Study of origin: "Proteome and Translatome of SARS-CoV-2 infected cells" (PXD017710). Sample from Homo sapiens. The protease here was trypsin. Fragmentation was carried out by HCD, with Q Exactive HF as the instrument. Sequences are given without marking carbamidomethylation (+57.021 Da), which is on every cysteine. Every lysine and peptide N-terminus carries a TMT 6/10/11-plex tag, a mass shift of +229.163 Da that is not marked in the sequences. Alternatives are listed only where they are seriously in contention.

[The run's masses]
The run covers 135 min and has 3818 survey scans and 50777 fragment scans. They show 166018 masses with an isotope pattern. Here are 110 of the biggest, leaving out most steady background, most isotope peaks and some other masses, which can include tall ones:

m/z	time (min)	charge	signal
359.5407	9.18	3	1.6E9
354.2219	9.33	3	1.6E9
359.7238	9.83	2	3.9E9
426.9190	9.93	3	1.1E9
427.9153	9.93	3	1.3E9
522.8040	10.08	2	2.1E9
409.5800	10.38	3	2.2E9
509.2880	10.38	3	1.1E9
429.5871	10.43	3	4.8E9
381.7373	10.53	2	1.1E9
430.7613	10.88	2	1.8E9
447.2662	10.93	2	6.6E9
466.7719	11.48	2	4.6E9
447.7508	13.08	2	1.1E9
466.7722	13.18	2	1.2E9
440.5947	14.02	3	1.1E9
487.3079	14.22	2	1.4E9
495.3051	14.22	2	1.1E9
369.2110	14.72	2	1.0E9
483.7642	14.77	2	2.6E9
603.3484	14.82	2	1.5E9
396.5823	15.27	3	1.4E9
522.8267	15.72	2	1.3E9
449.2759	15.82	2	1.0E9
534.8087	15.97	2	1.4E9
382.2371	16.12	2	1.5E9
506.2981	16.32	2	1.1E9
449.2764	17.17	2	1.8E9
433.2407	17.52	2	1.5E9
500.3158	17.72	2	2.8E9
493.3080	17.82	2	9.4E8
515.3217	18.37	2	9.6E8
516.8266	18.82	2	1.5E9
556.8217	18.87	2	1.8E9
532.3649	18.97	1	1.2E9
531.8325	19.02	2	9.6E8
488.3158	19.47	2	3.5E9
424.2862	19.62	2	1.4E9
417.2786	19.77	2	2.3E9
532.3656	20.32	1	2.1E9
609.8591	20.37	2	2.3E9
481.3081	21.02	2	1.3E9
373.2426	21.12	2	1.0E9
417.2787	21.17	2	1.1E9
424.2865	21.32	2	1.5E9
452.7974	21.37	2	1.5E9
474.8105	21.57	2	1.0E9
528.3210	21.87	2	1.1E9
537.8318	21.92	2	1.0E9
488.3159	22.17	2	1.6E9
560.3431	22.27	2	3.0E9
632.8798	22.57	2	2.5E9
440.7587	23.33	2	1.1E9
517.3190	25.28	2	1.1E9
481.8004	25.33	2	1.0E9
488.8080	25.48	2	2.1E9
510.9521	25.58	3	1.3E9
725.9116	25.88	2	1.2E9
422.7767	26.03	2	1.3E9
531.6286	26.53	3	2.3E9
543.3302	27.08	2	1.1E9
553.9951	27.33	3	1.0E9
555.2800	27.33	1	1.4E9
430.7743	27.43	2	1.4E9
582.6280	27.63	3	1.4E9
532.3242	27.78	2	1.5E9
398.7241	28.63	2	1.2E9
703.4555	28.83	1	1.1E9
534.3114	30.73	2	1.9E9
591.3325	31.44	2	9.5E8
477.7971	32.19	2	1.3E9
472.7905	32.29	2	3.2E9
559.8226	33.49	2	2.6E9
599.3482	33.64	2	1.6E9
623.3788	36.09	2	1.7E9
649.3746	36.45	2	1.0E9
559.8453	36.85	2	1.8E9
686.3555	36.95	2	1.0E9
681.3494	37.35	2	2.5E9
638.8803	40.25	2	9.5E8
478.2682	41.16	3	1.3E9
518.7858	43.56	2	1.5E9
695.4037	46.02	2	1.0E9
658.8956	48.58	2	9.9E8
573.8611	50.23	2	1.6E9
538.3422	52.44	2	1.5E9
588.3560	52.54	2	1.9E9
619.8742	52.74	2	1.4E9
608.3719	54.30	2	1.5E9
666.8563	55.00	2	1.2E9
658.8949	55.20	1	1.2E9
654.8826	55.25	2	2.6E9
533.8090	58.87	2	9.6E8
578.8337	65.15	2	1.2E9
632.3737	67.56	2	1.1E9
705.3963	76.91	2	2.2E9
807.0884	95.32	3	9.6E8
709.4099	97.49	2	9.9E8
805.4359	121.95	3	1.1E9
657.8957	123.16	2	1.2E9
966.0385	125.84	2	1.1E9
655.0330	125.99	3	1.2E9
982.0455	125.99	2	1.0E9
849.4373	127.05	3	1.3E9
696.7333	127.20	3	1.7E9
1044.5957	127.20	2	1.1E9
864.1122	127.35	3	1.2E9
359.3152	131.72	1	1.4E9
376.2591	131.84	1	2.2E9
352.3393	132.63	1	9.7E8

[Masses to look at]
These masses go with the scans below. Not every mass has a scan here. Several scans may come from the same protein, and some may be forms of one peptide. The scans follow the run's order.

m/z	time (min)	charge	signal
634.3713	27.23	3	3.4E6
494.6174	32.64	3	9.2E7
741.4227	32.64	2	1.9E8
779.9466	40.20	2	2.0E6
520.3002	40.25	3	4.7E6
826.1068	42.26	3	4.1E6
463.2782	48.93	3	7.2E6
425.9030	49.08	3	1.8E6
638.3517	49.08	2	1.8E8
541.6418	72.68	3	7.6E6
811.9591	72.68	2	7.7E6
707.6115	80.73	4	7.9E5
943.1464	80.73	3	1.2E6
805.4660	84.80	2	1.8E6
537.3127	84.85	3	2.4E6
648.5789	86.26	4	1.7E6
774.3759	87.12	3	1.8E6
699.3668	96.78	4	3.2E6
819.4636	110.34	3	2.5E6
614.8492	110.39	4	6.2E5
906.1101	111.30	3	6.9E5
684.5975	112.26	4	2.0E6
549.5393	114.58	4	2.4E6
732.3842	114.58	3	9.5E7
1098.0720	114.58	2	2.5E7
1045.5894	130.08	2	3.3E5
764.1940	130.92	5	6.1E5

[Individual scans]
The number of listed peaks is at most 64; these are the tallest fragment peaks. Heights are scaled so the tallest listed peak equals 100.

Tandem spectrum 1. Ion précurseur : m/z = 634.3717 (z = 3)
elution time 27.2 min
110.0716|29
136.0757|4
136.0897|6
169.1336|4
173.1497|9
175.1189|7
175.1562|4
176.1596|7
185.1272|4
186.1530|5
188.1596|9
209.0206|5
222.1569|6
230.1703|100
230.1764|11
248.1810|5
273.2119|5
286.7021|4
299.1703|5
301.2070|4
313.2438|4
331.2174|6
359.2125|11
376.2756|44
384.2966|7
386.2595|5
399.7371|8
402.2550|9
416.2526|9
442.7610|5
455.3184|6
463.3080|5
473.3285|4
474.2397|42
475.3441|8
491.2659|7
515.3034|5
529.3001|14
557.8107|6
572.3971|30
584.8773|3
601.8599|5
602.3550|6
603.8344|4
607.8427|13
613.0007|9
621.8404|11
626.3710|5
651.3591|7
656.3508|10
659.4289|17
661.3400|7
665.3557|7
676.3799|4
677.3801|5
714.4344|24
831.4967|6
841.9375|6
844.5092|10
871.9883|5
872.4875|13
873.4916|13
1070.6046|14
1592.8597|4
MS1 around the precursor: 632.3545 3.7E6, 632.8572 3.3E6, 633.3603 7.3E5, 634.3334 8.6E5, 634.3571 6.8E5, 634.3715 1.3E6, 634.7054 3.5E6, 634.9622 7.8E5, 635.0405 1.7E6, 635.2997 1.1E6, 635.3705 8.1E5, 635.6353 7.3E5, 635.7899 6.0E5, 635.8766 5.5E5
Top candidate: EDKPEGQSPVK
Estimated probability: 0.99
Also possible: none
Source protein: (E3-independent) E2 ubiquitin-conjugating enzyme (UBE2O, Q9C0C9)
Annotation:
230.1703 intact tag
286.7021 y3(2+)
331.2174 a1
359.2125 b1
376.2756 y1
416.2526 b3(2+)
455.3184 int KP
474.2397 b2
475.3441 y2
529.3001 b5(2+)
557.8107 b6(2+)
572.3971 y3
621.8404 b7(2+)
656.3508 b8-H2O(2+)
659.4289 y4
665.3557 b8(2+)
714.4344 y9(2+)
831.4967 b3
844.5092 y6
1070.6046 y8

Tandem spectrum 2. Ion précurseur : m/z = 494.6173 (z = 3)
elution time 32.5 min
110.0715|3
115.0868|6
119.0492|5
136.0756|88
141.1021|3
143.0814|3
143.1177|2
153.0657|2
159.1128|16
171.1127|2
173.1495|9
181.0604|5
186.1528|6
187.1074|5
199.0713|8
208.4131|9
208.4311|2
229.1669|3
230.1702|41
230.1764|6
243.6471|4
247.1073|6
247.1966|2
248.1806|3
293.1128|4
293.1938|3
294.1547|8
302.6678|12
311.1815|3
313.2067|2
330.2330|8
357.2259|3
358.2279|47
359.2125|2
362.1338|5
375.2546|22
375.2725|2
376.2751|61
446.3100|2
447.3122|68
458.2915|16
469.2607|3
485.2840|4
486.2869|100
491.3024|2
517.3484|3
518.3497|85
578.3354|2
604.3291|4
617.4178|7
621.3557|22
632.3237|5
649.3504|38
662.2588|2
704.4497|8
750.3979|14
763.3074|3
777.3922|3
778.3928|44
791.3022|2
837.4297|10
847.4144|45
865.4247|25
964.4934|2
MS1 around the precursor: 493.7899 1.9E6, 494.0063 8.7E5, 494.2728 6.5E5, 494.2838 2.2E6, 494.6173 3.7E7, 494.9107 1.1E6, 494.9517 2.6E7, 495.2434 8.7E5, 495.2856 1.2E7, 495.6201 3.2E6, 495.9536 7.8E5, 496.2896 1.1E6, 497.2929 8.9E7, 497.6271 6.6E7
Top candidate: QQYESVAAK
Estimated probability: 0.99
Also possible: none
Source protein: Vimentin (VIM, P08670)
Annotation:
115.0868 int AA-CO
136.0756 imm. Y
143.0814 int AA
143.1177 int VA-CO
159.1128 int SV-CO
171.1127 int VA
187.1074 int SV
230.1702 intact tag
293.1128 int YE
330.2330 a1
358.2279 b1
376.2751 y1
447.3122 y2
458.2915 a2
469.2607 b2-NH3
486.2869 b2
518.3497 y3
617.4178 y4
621.3557 a3
632.3237 b3-NH3
649.3504 b3
704.4497 y5
750.3979 a4
778.3928 b4
837.4297 a5
847.4144 b5-H2O
865.4247 b5
964.4934 b6

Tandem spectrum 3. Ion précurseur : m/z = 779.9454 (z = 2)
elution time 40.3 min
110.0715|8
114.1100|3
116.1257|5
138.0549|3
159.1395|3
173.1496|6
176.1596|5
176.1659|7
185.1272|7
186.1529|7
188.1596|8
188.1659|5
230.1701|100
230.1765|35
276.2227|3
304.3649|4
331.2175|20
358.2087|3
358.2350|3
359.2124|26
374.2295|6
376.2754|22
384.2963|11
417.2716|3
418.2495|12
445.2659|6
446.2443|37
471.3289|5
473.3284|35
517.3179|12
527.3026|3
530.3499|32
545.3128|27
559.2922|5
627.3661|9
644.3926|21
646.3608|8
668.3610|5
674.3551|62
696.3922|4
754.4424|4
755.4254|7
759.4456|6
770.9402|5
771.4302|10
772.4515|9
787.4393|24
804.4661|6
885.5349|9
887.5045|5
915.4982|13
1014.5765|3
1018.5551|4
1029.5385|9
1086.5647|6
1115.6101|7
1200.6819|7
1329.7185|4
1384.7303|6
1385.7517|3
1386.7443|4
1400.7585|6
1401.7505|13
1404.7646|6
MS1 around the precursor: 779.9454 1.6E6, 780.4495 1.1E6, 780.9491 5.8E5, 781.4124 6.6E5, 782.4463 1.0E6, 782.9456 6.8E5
Top candidate: ESVELQNGPK
Estimated probability: 0.99
Also possible: none
Source protein: Choline/ethanolamine transporter FLVCR1 (FLVCR1, Q9Y5Y0)
Annotation:
230.1701 intact tag
331.2175 a1
359.2124 b1
376.2754 y1
418.2495 a2
446.2443 b2
473.3284 y2
517.3179 a3
527.3026 b3-H2O
530.3499 y3
545.3128 b3
627.3661 y4-NH3
644.3926 y4
646.3608 a4
674.3551 b4
755.4254 y5-NH3
759.4456 a5
770.9402 precursor-H2O(2+)
771.4302 precursor-NH3(2+)
772.4515 y5
787.4393 b5
885.5349 y6
887.5045 a6
915.4982 b6
1014.5765 y7
1029.5385 b7
1086.5647 b8
1200.6819 y9

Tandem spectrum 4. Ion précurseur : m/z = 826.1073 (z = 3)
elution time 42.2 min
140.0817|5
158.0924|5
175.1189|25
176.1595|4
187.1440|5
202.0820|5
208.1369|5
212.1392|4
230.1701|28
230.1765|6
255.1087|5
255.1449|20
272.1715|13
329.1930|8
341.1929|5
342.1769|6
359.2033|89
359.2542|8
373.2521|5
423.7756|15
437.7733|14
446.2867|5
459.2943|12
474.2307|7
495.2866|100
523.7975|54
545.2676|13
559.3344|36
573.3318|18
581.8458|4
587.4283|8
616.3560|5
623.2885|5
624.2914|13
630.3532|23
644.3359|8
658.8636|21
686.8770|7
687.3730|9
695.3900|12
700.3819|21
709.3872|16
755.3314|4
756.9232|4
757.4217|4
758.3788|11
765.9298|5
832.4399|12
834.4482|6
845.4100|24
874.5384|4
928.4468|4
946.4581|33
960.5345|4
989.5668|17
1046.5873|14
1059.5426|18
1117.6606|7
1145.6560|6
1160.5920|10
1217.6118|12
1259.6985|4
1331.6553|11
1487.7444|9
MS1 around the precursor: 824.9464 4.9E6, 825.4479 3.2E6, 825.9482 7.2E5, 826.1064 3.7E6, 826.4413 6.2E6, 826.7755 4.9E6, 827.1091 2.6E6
Top candidate: KGTEN(+0.98)GVNGTLTSNVADSPR
Estimated probability: 0.99
Also possible: none
Source protein: Translocating chain-associated membrane protein 1 (TRAM1, Q15629)
Annotation:
158.0924 y1-NH3
175.1189 y1
202.0820 int SN
230.1701 intact tag
255.1449 y2-NH3
272.1715 y2
341.1929 y3-H2O
342.1769 y3-NH3
359.2033 y3
373.2521 b3(2+)
437.7733 b4(2+)
474.2307 y4
495.2866 b5(2+)
523.7975 b6(2+)
545.2676 y5
573.3318 b7(2+)
587.4283 b1
630.3532 b8(2+)
644.3359 y6
658.8636 b9(2+)
700.3819 b10-H2O(2+)
709.3872 b10(2+)
756.9232 b11-H2O(2+)
757.4217 b11-NH3(2+)
758.3788 y7
765.9298 b11(2+)
845.4100 y8
874.5384 b4
928.4468 y9-H2O
946.4581 y9
989.5668 b5
1046.5873 b6
1059.5426 y10
1117.6606 a7
1145.6560 b7
1160.5920 y11
1217.6118 y12
1259.6985 b8
1331.6553 y13
1487.7444 y15

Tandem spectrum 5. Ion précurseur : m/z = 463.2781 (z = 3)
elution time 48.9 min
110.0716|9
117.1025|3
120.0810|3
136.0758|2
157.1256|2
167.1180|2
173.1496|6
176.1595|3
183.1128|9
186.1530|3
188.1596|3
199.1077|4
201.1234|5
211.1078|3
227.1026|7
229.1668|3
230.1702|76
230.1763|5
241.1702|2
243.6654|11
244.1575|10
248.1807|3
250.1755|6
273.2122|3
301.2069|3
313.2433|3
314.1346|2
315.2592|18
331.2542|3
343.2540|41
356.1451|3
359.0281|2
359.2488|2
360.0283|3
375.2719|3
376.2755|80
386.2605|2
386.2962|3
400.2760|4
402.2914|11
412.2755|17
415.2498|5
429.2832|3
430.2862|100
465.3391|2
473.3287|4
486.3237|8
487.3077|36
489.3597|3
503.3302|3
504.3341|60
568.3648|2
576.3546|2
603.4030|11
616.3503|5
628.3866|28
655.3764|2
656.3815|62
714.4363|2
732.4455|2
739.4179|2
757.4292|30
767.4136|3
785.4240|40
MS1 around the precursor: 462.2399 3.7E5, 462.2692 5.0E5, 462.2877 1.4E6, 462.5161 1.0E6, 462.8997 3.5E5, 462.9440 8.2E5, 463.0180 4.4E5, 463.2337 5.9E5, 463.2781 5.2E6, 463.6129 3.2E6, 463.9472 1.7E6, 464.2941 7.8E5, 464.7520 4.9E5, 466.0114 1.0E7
Top candidate: LSPEEVQK
Estimated probability: 0.99
Also possible: none
Source protein: Isoform 3 of Coronin-7 (CORO7, P57737-3) (or a close relative)
Annotation:
199.1077 int PE-CO
227.1026 int PE
230.1702 intact tag
244.1575 y2-NH3(2+)
314.1346 int SPE
315.2592 a1
343.2540 b1
356.1451 int PEE
359.2488 y1-NH3
376.2755 y1
402.2914 a2
412.2755 b2-H2O
430.2862 b2
486.3237 y2-H2O
487.3077 y2-NH3
504.3341 y2
603.4030 y3
628.3866 a4
656.3815 b4
714.4363 y4-H2O
732.4455 y4
757.4292 a5
767.4136 b5-H2O
785.4240 b5

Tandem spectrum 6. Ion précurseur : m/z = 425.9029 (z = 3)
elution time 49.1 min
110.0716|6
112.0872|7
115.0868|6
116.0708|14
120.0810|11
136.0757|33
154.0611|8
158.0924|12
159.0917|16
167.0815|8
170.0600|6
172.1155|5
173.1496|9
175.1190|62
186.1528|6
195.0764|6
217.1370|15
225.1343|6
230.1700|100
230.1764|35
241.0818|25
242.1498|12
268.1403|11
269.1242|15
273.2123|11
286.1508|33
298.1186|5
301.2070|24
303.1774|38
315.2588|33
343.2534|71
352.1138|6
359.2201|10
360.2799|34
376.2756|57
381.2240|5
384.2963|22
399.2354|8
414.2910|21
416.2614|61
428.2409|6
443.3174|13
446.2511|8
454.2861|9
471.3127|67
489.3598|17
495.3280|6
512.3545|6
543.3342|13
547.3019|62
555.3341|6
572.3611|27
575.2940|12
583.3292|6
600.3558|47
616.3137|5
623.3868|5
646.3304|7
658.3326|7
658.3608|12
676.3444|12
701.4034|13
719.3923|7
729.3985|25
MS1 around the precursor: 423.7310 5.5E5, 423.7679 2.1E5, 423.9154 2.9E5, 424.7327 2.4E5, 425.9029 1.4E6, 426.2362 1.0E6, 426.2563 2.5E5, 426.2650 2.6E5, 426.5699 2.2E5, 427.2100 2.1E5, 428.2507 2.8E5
Top candidate: LQEEMLQR
Estimated probability: 0.99
Also possible: none
Source protein: Vimentin (VIM, P08670)
Annotation:
112.0872 imm. R-NH3
158.0924 y1-NH3
175.1190 y1
230.1700 intact tag
242.1498 int LQ
286.1508 y2-NH3
303.1774 y2
315.2588 a1
343.2534 b1
399.2354 y3-NH3
416.2614 y3
443.3174 a2
454.2861 b2-NH3
471.3127 b2
547.3019 y4
572.3611 a3
583.3292 b3-NH3
600.3558 b3
658.3326 y5-H2O
676.3444 y5
701.4034 a4
729.3985 b4

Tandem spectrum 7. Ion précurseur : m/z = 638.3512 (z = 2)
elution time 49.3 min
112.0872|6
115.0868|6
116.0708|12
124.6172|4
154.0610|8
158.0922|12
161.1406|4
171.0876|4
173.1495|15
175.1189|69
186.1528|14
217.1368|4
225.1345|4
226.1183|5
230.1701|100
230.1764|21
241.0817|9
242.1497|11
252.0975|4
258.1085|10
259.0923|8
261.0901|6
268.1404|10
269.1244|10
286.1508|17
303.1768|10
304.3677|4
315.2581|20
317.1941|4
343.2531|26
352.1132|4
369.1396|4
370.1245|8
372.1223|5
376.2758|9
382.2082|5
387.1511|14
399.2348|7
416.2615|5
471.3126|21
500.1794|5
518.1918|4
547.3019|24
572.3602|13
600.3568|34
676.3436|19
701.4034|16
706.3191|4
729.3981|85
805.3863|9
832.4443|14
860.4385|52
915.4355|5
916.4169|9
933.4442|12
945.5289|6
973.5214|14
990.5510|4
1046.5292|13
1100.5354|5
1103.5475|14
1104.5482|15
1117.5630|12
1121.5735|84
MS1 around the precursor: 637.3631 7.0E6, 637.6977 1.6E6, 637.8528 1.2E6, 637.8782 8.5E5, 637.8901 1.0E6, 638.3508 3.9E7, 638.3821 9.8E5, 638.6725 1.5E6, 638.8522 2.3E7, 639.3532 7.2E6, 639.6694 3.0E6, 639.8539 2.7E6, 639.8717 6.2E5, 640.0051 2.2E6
The same neutral mass as scan 6, at another charge and at about the same time. Shared peaks include that scan's b2, b3, b4, y1, y2, y3, y4 and y5.
Top candidate: LQEEMLQR
Estimated probability: 0.99
Also possible: none
Source protein: Vimentin (VIM, P08670)
Annotation:
112.0872 imm. R-NH3
158.0922 y1-NH3
175.1189 y1
230.1701 intact tag
241.0817 int EE-H2O
242.1497 int LQ
258.1085 int QE
259.0923 int EE
261.0901 int EM
286.1508 y2-NH3
303.1768 y2
315.2581 a1
343.2531 b1
369.1396 int QEE-H2O
387.1511 int QEE
399.2348 y3-NH3
416.2615 y3
471.3126 b2
518.1918 int QEEM
547.3019 y4
572.3602 a3
600.3568 b3
676.3436 y5
701.4034 a4
729.3981 b4
805.3863 y6
832.4443 a5
860.4385 b5
915.4355 y7-H2O
916.4169 y7-NH3
933.4442 y7
945.5289 a6
973.5214 b6

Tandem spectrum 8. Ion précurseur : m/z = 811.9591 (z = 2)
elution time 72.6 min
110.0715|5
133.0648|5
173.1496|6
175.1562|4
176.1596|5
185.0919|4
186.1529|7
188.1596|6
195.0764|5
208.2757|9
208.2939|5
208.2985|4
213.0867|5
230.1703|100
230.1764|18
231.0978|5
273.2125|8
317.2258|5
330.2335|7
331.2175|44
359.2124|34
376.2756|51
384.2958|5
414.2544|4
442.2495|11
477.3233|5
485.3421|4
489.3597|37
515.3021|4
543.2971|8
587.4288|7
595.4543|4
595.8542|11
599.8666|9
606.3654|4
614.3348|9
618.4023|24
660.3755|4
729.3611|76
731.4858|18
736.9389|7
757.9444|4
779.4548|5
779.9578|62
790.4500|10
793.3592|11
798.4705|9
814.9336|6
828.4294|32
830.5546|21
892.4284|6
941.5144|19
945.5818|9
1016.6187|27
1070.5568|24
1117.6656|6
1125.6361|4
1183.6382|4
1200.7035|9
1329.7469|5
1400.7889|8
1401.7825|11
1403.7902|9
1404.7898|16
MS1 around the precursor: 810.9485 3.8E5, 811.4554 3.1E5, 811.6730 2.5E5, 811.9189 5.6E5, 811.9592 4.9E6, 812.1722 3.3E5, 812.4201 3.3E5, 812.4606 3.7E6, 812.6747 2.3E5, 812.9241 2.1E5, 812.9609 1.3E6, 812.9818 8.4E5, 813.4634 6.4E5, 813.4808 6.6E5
Top candidate: EM(+15.99)TADVIELK
Estimated probability: 0.99
Also possible: none
Source protein: Isoleucine--tRNA ligase, mitochondrial (IARS2, Q9NSE4)
Annotation:
230.1703 intact tag
331.2175 a1
359.2124 b1
376.2756 y1
442.2495 b2-CH4SO
489.3597 y2
543.2971 b3-CH4SO
614.3348 b4-CH4SO
618.4023 y3
729.3611 b5-CH4SO
731.4858 y4
779.9578 precursor-CH4SO(2+)
793.3592 b5
828.4294 b6-CH4SO
830.5546 y5
892.4284 b6
941.5144 b7-CH4SO
945.5818 y6
1016.6187 y7
1070.5568 b8-CH4SO
1117.6656 y8
1183.6382 b9-CH4SO
1200.7035 y9-CH4SO

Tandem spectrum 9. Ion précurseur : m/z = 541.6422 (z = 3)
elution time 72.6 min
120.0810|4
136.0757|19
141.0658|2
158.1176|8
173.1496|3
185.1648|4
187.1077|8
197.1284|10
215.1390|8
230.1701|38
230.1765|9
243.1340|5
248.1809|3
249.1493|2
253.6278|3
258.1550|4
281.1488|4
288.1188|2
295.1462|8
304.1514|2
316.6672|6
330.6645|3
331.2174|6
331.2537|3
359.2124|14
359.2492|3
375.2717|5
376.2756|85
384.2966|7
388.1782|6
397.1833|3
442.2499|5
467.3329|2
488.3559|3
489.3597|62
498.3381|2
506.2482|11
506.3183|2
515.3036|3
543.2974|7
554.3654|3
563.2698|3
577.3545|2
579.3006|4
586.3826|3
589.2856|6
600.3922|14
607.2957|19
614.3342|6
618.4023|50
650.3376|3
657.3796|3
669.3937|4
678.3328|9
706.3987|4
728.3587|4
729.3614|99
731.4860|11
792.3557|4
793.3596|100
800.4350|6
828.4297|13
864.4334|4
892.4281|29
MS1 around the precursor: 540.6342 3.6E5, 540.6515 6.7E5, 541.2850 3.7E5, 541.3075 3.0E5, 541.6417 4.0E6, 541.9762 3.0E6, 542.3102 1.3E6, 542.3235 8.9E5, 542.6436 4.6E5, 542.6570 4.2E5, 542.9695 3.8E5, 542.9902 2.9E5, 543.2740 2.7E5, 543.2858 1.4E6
The same neutral mass as scan 8, at another charge and at about the same time. The peaks in common include scan 8's b1, b5, b6, y1, y2, y3 and y4.
Top candidate: EM(+15.99)TADVIELK
Estimated probability: 0.99
Also possible: none
Source protein: Isoleucine--tRNA ligase, mitochondrial (IARS2, Q9NSE4)
Annotation:
215.1390 int IE-CO
230.1701 intact tag
243.1340 int IE
288.1188 int TAD
331.2174 a1
359.2124 b1
359.2492 y1-NH3
376.2756 y1
442.2499 b2-CH4SO
489.3597 y2
506.2482 b2
543.2974 b3-CH4SO
579.3006 a3
589.2856 b3-H2O
600.3922 y3-H2O
607.2957 b3
614.3342 b4-CH4SO
618.4023 y3
650.3376 a4
678.3328 b4
729.3614 b5-CH4SO
731.4860 y4
793.3596 b5
828.4297 b6-CH4SO
864.4334 a6
892.4281 b6

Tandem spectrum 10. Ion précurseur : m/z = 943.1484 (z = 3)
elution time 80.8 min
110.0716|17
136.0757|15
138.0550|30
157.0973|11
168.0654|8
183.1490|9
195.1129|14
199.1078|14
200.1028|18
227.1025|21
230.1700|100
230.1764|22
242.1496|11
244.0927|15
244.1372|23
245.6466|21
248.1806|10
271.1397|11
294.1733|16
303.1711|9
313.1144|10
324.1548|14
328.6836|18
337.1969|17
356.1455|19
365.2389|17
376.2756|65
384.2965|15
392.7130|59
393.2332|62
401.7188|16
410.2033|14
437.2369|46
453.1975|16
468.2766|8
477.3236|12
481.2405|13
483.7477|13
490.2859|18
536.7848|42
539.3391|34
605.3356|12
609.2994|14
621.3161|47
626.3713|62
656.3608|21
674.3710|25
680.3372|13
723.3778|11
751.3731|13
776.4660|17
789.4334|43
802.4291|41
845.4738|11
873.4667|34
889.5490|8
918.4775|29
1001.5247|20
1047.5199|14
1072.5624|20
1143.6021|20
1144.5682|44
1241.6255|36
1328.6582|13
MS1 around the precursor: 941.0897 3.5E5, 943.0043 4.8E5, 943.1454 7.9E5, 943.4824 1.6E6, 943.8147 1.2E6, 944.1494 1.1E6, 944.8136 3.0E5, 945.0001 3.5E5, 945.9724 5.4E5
Top candidate: YPPSQAQAALQDSPPEEYSYK
Estimated probability: 0.99
Also possible: none
Source protein: Choline/ethanolamine transporter FLVCR1 (FLVCR1, Q9Y5Y0)
Annotation:
136.0757 imm. Y
195.1129 int PP
199.1078 int PE-CO
200.1028 int QA
227.1025 int PE
230.1700 intact tag
242.1496 int LQ
244.0927 int QD
271.1397 int AQA
324.1548 int PPE
356.1455 int PEE
365.2389 a1
376.2756 y1
393.2332 b1
410.2033 int PPSQ
453.1975 int PPEE
481.2405 int PPSQA
490.2859 b2
539.3391 y2
609.2994 int PPSQAQ
621.3161 y8(2+)
626.3713 y3
656.3608 b4-H2O
674.3710 b4
789.4334 y4
802.4291 b5
845.4738 a6
873.4667 b6
918.4775 y5
1001.5247 b7
1047.5199 y6
1072.5624 b8
1143.6021 b9
1144.5682 y7
1241.6255 y8
1328.6582 y9

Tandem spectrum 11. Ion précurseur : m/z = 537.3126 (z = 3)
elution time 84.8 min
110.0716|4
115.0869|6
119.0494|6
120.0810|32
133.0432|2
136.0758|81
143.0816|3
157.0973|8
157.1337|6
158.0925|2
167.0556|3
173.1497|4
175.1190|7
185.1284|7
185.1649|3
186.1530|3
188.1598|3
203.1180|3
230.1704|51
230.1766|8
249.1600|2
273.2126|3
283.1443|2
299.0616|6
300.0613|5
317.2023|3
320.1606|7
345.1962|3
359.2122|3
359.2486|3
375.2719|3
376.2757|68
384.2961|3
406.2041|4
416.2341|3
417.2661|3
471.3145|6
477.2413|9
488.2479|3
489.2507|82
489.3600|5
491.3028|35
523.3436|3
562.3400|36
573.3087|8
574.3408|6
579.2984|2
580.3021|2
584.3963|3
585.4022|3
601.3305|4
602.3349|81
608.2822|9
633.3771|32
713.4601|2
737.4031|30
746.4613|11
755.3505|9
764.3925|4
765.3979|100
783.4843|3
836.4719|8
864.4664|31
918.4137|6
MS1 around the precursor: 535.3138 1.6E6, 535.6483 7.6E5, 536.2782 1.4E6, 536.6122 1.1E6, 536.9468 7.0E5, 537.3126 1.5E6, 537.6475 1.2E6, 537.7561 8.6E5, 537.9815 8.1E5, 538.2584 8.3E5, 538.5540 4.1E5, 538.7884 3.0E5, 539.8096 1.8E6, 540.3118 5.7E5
Top candidate: SGDLYVLAADK
Estimated probability: 0.99
Also possible: none
Source protein: Isoleucine--tRNA ligase, mitochondrial (IARS2, Q9NSE4)
Annotation:
115.0869 int AA-CO
136.0758 imm. Y
143.0816 int AA
157.1337 int LA-CO
185.1284 int LA
230.1704 intact tag
317.2023 b1
359.2486 y1-NH3
376.2757 y1
489.2507 b3
491.3028 y2
562.3400 y3
574.3408 a4
602.3349 b4
633.3771 y4
737.4031 a5
746.4613 y5
765.3979 b5
836.4719 a6
864.4664 b6

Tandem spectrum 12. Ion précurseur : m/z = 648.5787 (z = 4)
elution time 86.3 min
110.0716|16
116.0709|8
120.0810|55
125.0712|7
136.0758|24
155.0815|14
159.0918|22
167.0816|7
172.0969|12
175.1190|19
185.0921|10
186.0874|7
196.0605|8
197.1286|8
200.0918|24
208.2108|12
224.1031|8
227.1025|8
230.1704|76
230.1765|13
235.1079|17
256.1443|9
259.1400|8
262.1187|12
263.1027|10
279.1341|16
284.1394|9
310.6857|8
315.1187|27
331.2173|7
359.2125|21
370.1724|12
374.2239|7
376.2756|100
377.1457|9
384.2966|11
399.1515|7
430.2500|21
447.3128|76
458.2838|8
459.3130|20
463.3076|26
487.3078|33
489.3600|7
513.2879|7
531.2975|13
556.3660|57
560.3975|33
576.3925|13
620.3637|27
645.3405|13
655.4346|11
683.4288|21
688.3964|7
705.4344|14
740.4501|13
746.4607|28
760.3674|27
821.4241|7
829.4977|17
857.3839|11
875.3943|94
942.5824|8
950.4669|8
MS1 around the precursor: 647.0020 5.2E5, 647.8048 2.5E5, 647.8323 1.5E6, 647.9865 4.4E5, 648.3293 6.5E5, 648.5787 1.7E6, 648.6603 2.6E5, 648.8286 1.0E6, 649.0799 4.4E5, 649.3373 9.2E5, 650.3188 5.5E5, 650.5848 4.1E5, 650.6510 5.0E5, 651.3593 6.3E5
Top candidate: EATNDDPWGPSGQLM(+15.99)GEIAK isolated at M+1
Estimated probability: 0.95
Also possible: none
Source protein: Clathrin interactor 1 (CLINT1, Q14677)
Annotation:
159.0918 imm. W
230.1704 intact tag
331.2173 a1
359.2125 b1
370.1724 int PSGQ
376.2756 y1
430.2500 b2
447.3128 y2
513.2879 b3-H2O
531.2975 b3
560.3975 y3
645.3405 b4
746.4607 y5
760.3674 b5
829.4977 y6-CH4SO
857.3839 b6-H2O
875.3943 b6
942.5824 y7-CH4SO

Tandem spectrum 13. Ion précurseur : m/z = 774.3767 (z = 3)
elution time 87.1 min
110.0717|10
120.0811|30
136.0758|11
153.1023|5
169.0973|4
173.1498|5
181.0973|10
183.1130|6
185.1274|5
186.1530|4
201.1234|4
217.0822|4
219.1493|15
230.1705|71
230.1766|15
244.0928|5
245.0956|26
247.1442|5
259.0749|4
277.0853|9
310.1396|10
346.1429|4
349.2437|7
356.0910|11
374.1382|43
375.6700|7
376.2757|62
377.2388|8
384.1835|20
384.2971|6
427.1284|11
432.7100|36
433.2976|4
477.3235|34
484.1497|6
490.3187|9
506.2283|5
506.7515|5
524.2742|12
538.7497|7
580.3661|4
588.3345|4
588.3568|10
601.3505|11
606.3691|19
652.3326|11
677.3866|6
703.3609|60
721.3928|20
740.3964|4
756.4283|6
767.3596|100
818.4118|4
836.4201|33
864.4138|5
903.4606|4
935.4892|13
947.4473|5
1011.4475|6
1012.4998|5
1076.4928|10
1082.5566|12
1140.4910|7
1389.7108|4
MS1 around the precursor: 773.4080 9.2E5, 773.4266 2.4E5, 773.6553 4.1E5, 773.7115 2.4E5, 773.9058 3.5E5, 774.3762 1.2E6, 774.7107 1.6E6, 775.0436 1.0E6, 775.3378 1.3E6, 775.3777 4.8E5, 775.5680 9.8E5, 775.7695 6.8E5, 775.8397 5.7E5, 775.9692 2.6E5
Top candidate: FM(+15.99)QDPM(+15.99)EVFVDDETK
Estimated probability: 0.99
Also possible: none
Source protein: ATP-dependent RNA helicase DDX39A (DDX39A, O00148)
Annotation:
120.0811 imm. F
219.1493 int VF-CO
230.1705 intact tag
244.0928 int QD
245.0956 int PM(+15.99)
247.1442 int VF
259.0749 int M(+15.99)E-H2O
277.0853 int M(+15.99)E
349.2437 a1
374.1382 int PM(+15.99)E
376.2757 y1
377.2388 b1
477.3235 y2
524.2742 b2
588.3345 b3-CH4SO
588.3568 y3-H2O
606.3691 y3
652.3326 b3
703.3609 b4-CH4SO
721.3928 y4
767.3596 b4
818.4118 y5-H2O
836.4201 y5
864.4138 b5
935.4892 y6
947.4473 b6-CH4SO
1011.4475 b6
1076.4928 b7-CH4SO
1082.5566 y7
1140.4910 b7

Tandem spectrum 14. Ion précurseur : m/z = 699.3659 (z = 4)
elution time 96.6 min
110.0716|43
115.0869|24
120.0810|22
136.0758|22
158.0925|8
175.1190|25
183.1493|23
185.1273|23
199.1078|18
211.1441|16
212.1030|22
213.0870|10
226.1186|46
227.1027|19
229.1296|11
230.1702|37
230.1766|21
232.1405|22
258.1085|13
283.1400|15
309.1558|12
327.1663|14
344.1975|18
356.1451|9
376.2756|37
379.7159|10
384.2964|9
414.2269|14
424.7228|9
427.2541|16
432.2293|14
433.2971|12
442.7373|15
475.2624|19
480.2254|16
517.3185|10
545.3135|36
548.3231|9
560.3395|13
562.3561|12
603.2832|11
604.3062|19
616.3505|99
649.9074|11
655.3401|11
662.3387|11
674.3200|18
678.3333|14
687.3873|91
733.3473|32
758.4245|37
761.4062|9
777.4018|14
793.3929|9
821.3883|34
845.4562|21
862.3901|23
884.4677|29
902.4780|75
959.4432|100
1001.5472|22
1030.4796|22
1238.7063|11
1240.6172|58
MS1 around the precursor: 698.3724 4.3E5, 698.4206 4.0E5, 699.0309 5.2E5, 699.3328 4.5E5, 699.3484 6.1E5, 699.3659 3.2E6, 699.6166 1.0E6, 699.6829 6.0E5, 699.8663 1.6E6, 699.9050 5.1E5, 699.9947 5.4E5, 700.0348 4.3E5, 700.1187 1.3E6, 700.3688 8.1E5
Top candidate: DSLAAASGVLGGPQTPLAPEEETQAR
Estimated probability: 0.99
Also possible: none
Source protein: Choline/ethanolamine transporter FLVCR1 (FLVCR1, Q9Y5Y0)
Annotation:
158.0925 y1-NH3
175.1190 y1
183.1493 int PL-CO
185.1273 int LA
199.1078 int TP
211.1441 int PL
212.1030 int GGP
226.1186 int PQ
227.1027 int PE
229.1296 y2-NH3
230.1702 intact tag
283.1400 int GPQ
309.1558 int PQT-H2O
327.1663 int PQT
356.1451 int PEE
432.2293 b2
475.2624 y4
480.2254 y8(2+)
517.3185 a3
545.3135 b3
604.3062 y5
616.3505 b4
687.3873 b5
733.3473 y6
758.4245 b6
845.4562 b7
862.3901 y7
884.4677 b8-H2O
902.4780 b8
959.4432 y8
1001.5472 b9
1030.4796 y9
1240.6172 y11

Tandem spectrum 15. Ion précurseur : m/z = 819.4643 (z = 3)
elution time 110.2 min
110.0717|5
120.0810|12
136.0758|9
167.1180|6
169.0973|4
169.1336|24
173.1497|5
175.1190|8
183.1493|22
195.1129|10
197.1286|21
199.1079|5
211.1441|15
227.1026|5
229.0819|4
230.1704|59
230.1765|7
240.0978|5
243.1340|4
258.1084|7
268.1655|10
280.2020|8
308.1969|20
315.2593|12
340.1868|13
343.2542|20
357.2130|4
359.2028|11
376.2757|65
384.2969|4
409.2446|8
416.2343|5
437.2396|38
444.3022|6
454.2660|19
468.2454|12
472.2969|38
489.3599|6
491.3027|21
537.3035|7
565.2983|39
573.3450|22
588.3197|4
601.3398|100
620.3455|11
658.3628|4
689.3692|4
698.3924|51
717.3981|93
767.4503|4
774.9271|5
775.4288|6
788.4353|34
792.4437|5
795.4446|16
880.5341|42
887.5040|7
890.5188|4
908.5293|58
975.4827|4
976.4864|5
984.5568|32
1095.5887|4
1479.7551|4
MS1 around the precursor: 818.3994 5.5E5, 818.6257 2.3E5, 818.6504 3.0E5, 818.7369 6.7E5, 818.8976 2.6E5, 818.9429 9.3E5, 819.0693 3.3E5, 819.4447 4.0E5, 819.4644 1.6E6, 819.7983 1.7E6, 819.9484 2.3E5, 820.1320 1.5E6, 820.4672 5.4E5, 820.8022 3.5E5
Top candidate: IEEPPIPPLEQPVAPEDK
Estimated probability: 0.99
Also possible: none
Source protein: (E3-independent) E2 ubiquitin-conjugating enzyme (UBE2O, Q9C0C9)
Annotation:
167.1180 int PP-CO
169.0973 int AP
169.1336 int PV-CO
183.1493 int PI-CO
195.1129 int PP
197.1286 int PV
199.1079 int EP-CO
211.1441 int PI
227.1026 int EP
230.1704 intact tag
240.0978 int EQ-H2O
243.1340 int LE
258.1084 int EQ
268.1655 int PVA
308.1969 int PPI
315.2593 a1
340.1868 int PLE
343.2542 b1
359.2028 y4(2+)
376.2757 y1
437.2396 int EPPI
444.3022 a2
468.2454 int PLEQ
472.2969 b2
491.3027 y2
565.2983 int PPLEQ
573.3450 a3
601.3398 b3
620.3455 y3
698.3924 b4
717.3981 y4
767.4503 a5
774.9271 y12(2+)
775.4288 y12(2+) M+1
788.4353 y5
795.4446 b5
880.5341 a6
887.5040 y6
890.5188 b6-H2O
908.5293 b6
984.5568 y7
1095.5887 y8-NH3

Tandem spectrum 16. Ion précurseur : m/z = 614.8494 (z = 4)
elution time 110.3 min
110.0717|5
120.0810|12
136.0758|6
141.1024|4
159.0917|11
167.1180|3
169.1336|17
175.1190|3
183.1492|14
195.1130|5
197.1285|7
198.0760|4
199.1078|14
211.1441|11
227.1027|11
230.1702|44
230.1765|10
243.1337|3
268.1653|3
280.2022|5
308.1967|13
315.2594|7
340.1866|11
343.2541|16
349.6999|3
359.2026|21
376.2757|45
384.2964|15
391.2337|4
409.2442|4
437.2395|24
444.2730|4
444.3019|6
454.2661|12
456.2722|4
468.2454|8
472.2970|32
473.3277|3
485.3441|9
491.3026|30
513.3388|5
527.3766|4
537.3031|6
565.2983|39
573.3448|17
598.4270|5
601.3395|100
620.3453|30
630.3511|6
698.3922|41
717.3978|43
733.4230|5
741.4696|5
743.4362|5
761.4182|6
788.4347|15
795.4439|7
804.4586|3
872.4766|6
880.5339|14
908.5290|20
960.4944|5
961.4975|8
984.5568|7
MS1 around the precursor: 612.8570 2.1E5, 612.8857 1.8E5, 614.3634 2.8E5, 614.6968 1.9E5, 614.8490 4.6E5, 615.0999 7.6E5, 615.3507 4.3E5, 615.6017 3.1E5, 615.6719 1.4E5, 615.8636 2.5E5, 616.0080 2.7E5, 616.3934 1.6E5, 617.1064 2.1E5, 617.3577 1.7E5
Same neutral mass as scan 15, in a different charge state and at about the same time. Shared peaks include that scan's b6, y1, y2, y3, y4, y4(2+), y5 and y7.
Top candidate: IEEPPIPPLEQPVAPEDK
Estimated probability: 0.99
Also possible: none
Source protein: (E3-independent) E2 ubiquitin-conjugating enzyme (UBE2O, Q9C0C9)
Annotation:
167.1180 int PP-CO
169.1336 int PV-CO
183.1492 int PI-CO
195.1130 int PP
197.1285 int PV
199.1078 int EP-CO
211.1441 int PI
227.1027 int EP
230.1702 intact tag
243.1337 int LE
268.1653 int PVA
308.1967 int PPI
315.2594 a1
340.1866 int PLE
343.2541 b1
359.2026 y4(2+)
376.2757 y1
437.2395 int EPPI
444.3019 a2
468.2454 int PLEQ
472.2970 b2
491.3026 y2
565.2983 int PPLEQ
573.3448 a3
601.3395 b3
620.3453 y3
698.3922 b4
717.3978 y4
788.4347 y5
795.4439 b5
880.5339 a6
908.5290 b6
984.5568 y7

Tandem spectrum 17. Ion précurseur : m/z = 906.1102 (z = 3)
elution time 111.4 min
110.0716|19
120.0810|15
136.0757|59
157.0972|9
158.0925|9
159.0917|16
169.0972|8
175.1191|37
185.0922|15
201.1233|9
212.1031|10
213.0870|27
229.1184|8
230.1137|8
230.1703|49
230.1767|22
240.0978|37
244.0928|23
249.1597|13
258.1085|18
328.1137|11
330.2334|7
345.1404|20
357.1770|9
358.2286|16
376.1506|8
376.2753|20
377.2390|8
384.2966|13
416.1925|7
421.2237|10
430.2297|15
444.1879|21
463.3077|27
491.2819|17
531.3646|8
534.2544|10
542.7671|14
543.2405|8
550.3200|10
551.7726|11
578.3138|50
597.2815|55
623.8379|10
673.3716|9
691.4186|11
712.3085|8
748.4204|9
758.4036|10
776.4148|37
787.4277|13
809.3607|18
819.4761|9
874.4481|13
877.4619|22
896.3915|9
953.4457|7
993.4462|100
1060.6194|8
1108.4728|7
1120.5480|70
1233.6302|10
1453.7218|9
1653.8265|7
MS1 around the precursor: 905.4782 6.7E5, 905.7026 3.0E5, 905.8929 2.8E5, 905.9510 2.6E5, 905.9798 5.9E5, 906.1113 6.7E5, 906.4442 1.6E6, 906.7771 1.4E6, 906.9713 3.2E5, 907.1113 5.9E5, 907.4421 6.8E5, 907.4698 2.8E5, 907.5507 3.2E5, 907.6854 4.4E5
Top candidate: FNSPTTQDLVYIDPSPDYCVR
Estimated probability: 0.99
Also possible: none
Source protein: Protein Wnt-5a (WNT5A, P41221)
Annotation:
120.0810 imm. F
136.0757 imm. Y
157.0972 int SP-CO
158.0925 y1-NH3
175.1191 y1
185.0922 int SP
201.1233 int DL-CO
212.1031 int TQ-H2O
213.0870 int DP
229.1184 int DL
230.1137 int TQ
230.1703 intact tag
244.0928 int QD
345.1404 int TQD
357.1770 int QDL
376.1506 int PDY
377.2390 b1
491.2819 b2
543.2405 int PTTQD
550.3200 a3
578.3138 b3
597.2815 y4
712.3085 y5
748.4204 a5
758.4036 b5-H2O
776.4148 b5
809.3607 y6
877.4619 b6
896.3915 y7
993.4462 y8
1108.4728 y9
1120.5480 b8
1233.6302 b9

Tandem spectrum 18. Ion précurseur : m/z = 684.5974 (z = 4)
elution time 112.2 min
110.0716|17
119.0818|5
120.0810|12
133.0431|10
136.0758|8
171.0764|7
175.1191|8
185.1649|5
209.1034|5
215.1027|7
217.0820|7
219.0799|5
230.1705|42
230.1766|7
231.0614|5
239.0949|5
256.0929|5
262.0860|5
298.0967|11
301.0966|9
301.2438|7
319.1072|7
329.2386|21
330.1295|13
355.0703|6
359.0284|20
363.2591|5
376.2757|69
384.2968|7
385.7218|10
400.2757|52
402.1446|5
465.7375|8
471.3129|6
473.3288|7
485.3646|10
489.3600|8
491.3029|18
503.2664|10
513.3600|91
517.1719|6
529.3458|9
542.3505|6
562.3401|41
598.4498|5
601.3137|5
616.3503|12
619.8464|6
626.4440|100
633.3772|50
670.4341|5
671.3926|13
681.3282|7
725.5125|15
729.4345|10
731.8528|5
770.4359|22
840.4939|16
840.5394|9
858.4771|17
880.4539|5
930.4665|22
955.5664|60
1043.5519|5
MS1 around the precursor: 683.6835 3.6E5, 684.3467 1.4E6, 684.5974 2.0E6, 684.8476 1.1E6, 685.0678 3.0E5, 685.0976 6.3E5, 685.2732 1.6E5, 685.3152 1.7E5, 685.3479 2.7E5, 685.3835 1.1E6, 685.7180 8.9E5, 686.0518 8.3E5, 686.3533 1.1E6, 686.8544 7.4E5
Top candidate: no peptide assigned
Some peaks fit a peptide that may have been co-isolated: TGDLLEVQQPVDLGALR [z=3] - y1 175.1191, b3 503.2664, y5 529.3458, b4 616.3503, b5 729.4345, y8 840.4939, b6 858.4771

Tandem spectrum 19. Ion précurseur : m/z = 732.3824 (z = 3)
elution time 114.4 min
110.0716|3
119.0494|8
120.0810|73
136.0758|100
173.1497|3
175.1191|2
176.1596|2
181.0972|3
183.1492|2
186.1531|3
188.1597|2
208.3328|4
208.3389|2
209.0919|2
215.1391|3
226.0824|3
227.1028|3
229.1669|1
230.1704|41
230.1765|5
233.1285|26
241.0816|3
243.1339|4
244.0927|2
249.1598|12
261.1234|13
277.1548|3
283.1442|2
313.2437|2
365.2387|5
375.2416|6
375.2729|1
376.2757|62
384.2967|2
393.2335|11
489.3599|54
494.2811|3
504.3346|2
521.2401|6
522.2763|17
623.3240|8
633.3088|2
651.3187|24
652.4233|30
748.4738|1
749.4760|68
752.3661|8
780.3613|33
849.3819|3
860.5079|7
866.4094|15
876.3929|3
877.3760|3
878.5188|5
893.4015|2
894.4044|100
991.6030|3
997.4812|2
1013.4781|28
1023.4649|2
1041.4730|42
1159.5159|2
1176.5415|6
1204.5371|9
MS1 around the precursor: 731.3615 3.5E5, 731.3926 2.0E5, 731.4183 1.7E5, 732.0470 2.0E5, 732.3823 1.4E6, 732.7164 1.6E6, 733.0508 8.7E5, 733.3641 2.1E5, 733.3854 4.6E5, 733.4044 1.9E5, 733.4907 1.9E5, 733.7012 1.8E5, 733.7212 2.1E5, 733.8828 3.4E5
Top candidate: YEEENFYLEPYLK
Estimated probability: 0.99
Also possible: none
Source protein: Cytochrome b-c1 complex subunit 7 (UQCRB, P14927)
Annotation:
120.0810 imm. F
136.0758 imm. Y
209.0919 int EP-H2O
215.1391 int LE-CO
226.0824 int EN-H2O
227.1028 int EP
230.1704 intact tag
233.1285 int PY-CO
243.1339 int LE
244.0927 int EN
249.1598 int YL-CO
261.1234 int PY
277.1548 int YL
365.2387 a1
375.2416 y4(2+)
376.2757 y1
393.2335 b1
489.3599 y2
494.2811 a2
522.2763 b2
623.3240 a3
633.3088 b3-H2O
651.3187 b3
652.4233 y3
749.4760 y4
752.3661 a4
780.3613 b4
860.5079 y5-H2O
866.4094 a5
876.3929 b5-H2O
877.3760 b5-NH3
878.5188 y5
894.4044 b5
991.6030 y6
1013.4781 a6
1023.4649 b6-H2O
1041.4730 b6
1176.5415 a7
1204.5371 b7

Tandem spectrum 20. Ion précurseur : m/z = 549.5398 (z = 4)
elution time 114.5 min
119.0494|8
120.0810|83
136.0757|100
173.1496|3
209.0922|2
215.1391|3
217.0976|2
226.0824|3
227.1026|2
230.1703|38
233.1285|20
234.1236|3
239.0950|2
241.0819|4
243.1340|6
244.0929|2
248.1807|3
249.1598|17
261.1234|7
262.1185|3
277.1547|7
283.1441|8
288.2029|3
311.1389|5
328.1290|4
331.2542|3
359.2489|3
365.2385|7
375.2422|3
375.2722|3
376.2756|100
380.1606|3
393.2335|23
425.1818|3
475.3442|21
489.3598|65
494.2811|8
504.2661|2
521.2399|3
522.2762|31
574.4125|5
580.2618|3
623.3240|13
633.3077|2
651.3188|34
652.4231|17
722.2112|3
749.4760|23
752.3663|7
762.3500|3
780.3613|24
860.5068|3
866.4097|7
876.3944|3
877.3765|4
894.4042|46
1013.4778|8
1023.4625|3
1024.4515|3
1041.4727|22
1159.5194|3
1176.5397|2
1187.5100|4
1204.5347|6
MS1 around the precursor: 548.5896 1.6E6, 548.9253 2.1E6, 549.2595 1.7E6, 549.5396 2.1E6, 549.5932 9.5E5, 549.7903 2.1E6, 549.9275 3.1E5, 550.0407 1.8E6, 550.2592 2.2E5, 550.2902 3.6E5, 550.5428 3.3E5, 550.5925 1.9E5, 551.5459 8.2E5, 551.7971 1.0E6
The same neutral mass as scan 19, at another charge and at about the same time. The peaks in common include scan 19's b5, b6, b7, y1, y2, y3, y4 and y4(2+).
Top candidate: YEEENFYLEPYLK
Estimated probability: 0.99
Also possible: none
Source protein: Cytochrome b-c1 complex subunit 7 (UQCRB, P14927)
Annotation:
120.0810 imm. F
136.0757 imm. Y
209.0922 int EP-H2O
215.1391 int LE-CO
226.0824 int EN-H2O
227.1026 int EP
230.1703 intact tag
233.1285 int PY-CO
234.1236 int NF-CO
243.1340 int LE
244.0929 int EN
249.1598 int YL-CO
261.1234 int PY
262.1185 int NF
277.1547 int YL
283.1441 int FY-CO
311.1389 int FY
359.2489 y1-NH3
365.2385 a1
375.2422 y4(2+)
376.2756 y1
393.2335 b1
425.1818 int NFY
489.3598 y2
494.2811 a2
504.2661 b2-H2O
522.2762 b2
623.3240 a3
633.3077 b3-H2O
651.3188 b3
652.4231 y3
749.4760 y4
752.3663 a4
762.3500 b4-H2O
780.3613 b4
860.5068 y5-H2O
866.4097 a5
876.3944 b5-H2O
877.3765 b5-NH3
894.4042 b5
1013.4778 a6
1023.4625 b6-H2O
1024.4515 b6-NH3
1041.4727 b6
1176.5397 a7
1187.5100 b7-NH3
1204.5347 b7

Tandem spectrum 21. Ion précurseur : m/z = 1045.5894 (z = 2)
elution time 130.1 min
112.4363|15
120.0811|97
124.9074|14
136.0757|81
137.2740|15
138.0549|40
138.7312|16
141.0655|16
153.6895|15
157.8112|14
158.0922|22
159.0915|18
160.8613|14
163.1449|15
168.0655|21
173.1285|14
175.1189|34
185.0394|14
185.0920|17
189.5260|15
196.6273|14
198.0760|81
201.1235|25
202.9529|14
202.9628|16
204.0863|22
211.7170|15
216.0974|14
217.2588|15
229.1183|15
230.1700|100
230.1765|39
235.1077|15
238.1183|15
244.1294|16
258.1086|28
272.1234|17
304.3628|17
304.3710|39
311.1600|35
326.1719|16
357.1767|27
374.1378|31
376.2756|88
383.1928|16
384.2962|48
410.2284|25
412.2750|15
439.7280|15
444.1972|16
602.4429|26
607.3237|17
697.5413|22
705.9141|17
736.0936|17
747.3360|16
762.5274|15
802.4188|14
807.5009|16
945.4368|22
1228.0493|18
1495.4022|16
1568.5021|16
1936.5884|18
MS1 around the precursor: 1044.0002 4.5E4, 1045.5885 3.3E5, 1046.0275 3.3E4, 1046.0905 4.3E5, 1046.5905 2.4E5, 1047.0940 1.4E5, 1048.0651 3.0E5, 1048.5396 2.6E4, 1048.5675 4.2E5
Top candidate: not identified

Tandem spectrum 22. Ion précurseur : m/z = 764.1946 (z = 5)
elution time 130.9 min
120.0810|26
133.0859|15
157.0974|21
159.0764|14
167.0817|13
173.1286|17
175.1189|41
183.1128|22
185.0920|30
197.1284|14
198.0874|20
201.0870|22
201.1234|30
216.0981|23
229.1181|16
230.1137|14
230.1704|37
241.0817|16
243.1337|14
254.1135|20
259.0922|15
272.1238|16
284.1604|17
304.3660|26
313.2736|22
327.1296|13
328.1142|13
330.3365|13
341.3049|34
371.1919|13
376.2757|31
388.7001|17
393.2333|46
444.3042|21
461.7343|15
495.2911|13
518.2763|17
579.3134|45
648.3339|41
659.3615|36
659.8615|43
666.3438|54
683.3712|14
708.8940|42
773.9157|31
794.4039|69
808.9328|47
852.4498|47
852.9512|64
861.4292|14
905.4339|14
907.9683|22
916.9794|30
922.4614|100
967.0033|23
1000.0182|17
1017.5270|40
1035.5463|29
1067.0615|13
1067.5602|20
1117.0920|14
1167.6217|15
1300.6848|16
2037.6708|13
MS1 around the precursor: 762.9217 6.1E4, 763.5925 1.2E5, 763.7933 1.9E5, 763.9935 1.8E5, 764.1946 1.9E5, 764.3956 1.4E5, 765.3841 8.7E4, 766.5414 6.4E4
Top candidate: unidentified
Some peaks fit a peptide that may have been co-isolated: YWSQQIEESTTVVTTQSAEVGAAETTLTELRR [z=5] - y1 175.1189, y3 444.3042, b2 579.3134, b3 666.3438, b4 794.4039, b5 922.4614, b6 1035.5463

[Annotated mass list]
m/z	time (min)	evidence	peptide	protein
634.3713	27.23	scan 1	EDKPEGQSPVK	UBE2O
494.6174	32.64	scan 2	QQYESVAAK	VIM
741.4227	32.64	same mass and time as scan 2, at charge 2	QQYESVAAK	VIM
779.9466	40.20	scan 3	ESVELQNGPK	FLVCR1
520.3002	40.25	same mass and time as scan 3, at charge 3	ESVELQNGPK	FLVCR1
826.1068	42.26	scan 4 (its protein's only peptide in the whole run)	KGTEN(+0.98)GVNGTLTSNVADSPR	TRAM1 (rests on one peptide)
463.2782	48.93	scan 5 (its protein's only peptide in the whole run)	LSPEEVQK	CORO7 (or a close relative) (rests on one peptide)
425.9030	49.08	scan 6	LQEEMLQR	VIM
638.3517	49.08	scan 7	LQEEMLQR	VIM
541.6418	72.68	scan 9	EM(+15.99)TADVIELK	IARS2
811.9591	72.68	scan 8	EM(+15.99)TADVIELK	IARS2
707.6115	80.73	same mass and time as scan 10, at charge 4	YPPSQAQAALQDSPPEEYSYK	FLVCR1
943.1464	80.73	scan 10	YPPSQAQAALQDSPPEEYSYK	FLVCR1
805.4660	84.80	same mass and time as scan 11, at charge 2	SGDLYVLAADK	IARS2
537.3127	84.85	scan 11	SGDLYVLAADK	IARS2
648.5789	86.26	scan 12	EATNDDPWGPSGQLM(+15.99)GEIAK isolated at M+1	CLINT1
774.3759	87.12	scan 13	FM(+15.99)QDPM(+15.99)EVFVDDETK	DDX39A
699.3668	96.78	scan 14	DSLAAASGVLGGPQTPLAPEEETQAR	FLVCR1
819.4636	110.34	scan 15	IEEPPIPPLEQPVAPEDK	UBE2O
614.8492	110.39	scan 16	IEEPPIPPLEQPVAPEDK	UBE2O
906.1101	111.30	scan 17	FNSPTTQDLVYIDPSPDYCVR	WNT5A
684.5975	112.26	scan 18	unknown	-
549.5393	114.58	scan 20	YEEENFYLEPYLK	UQCRB
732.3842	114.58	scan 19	YEEENFYLEPYLK	UQCRB
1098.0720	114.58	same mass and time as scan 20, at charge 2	YEEENFYLEPYLK	UQCRB
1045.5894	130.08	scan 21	unknown	-
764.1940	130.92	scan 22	unknown	-

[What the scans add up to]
- Scans 1, 15 and 16: 2 peptides of (E3-independent) E2 ubiquitin-conjugating enzyme (UBE2O, Q9C0C9). These scans cover residues 755-772 and 889-899 of its 1292 residues.
- Scans 2, 6 and 7: 2 peptides of Vimentin (VIM, P08670). These scans cover residues 189-196 and 274-282 of its 466 residues.
- Scans 3, 10 and 14: 3 peptides of Choline/ethanolamine transporter FLVCR1 (FLVCR1, Q9Y5Y0). These scans cover residues 34-43, 55-80 and 302-322 of its 555 residues.
- Scans 8, 9 and 11: 2 peptides of Isoleucine--tRNA ligase, mitochondrial (IARS2, Q9NSE4). These scans cover residues 326-336 and 948-957 of its 1012 residues.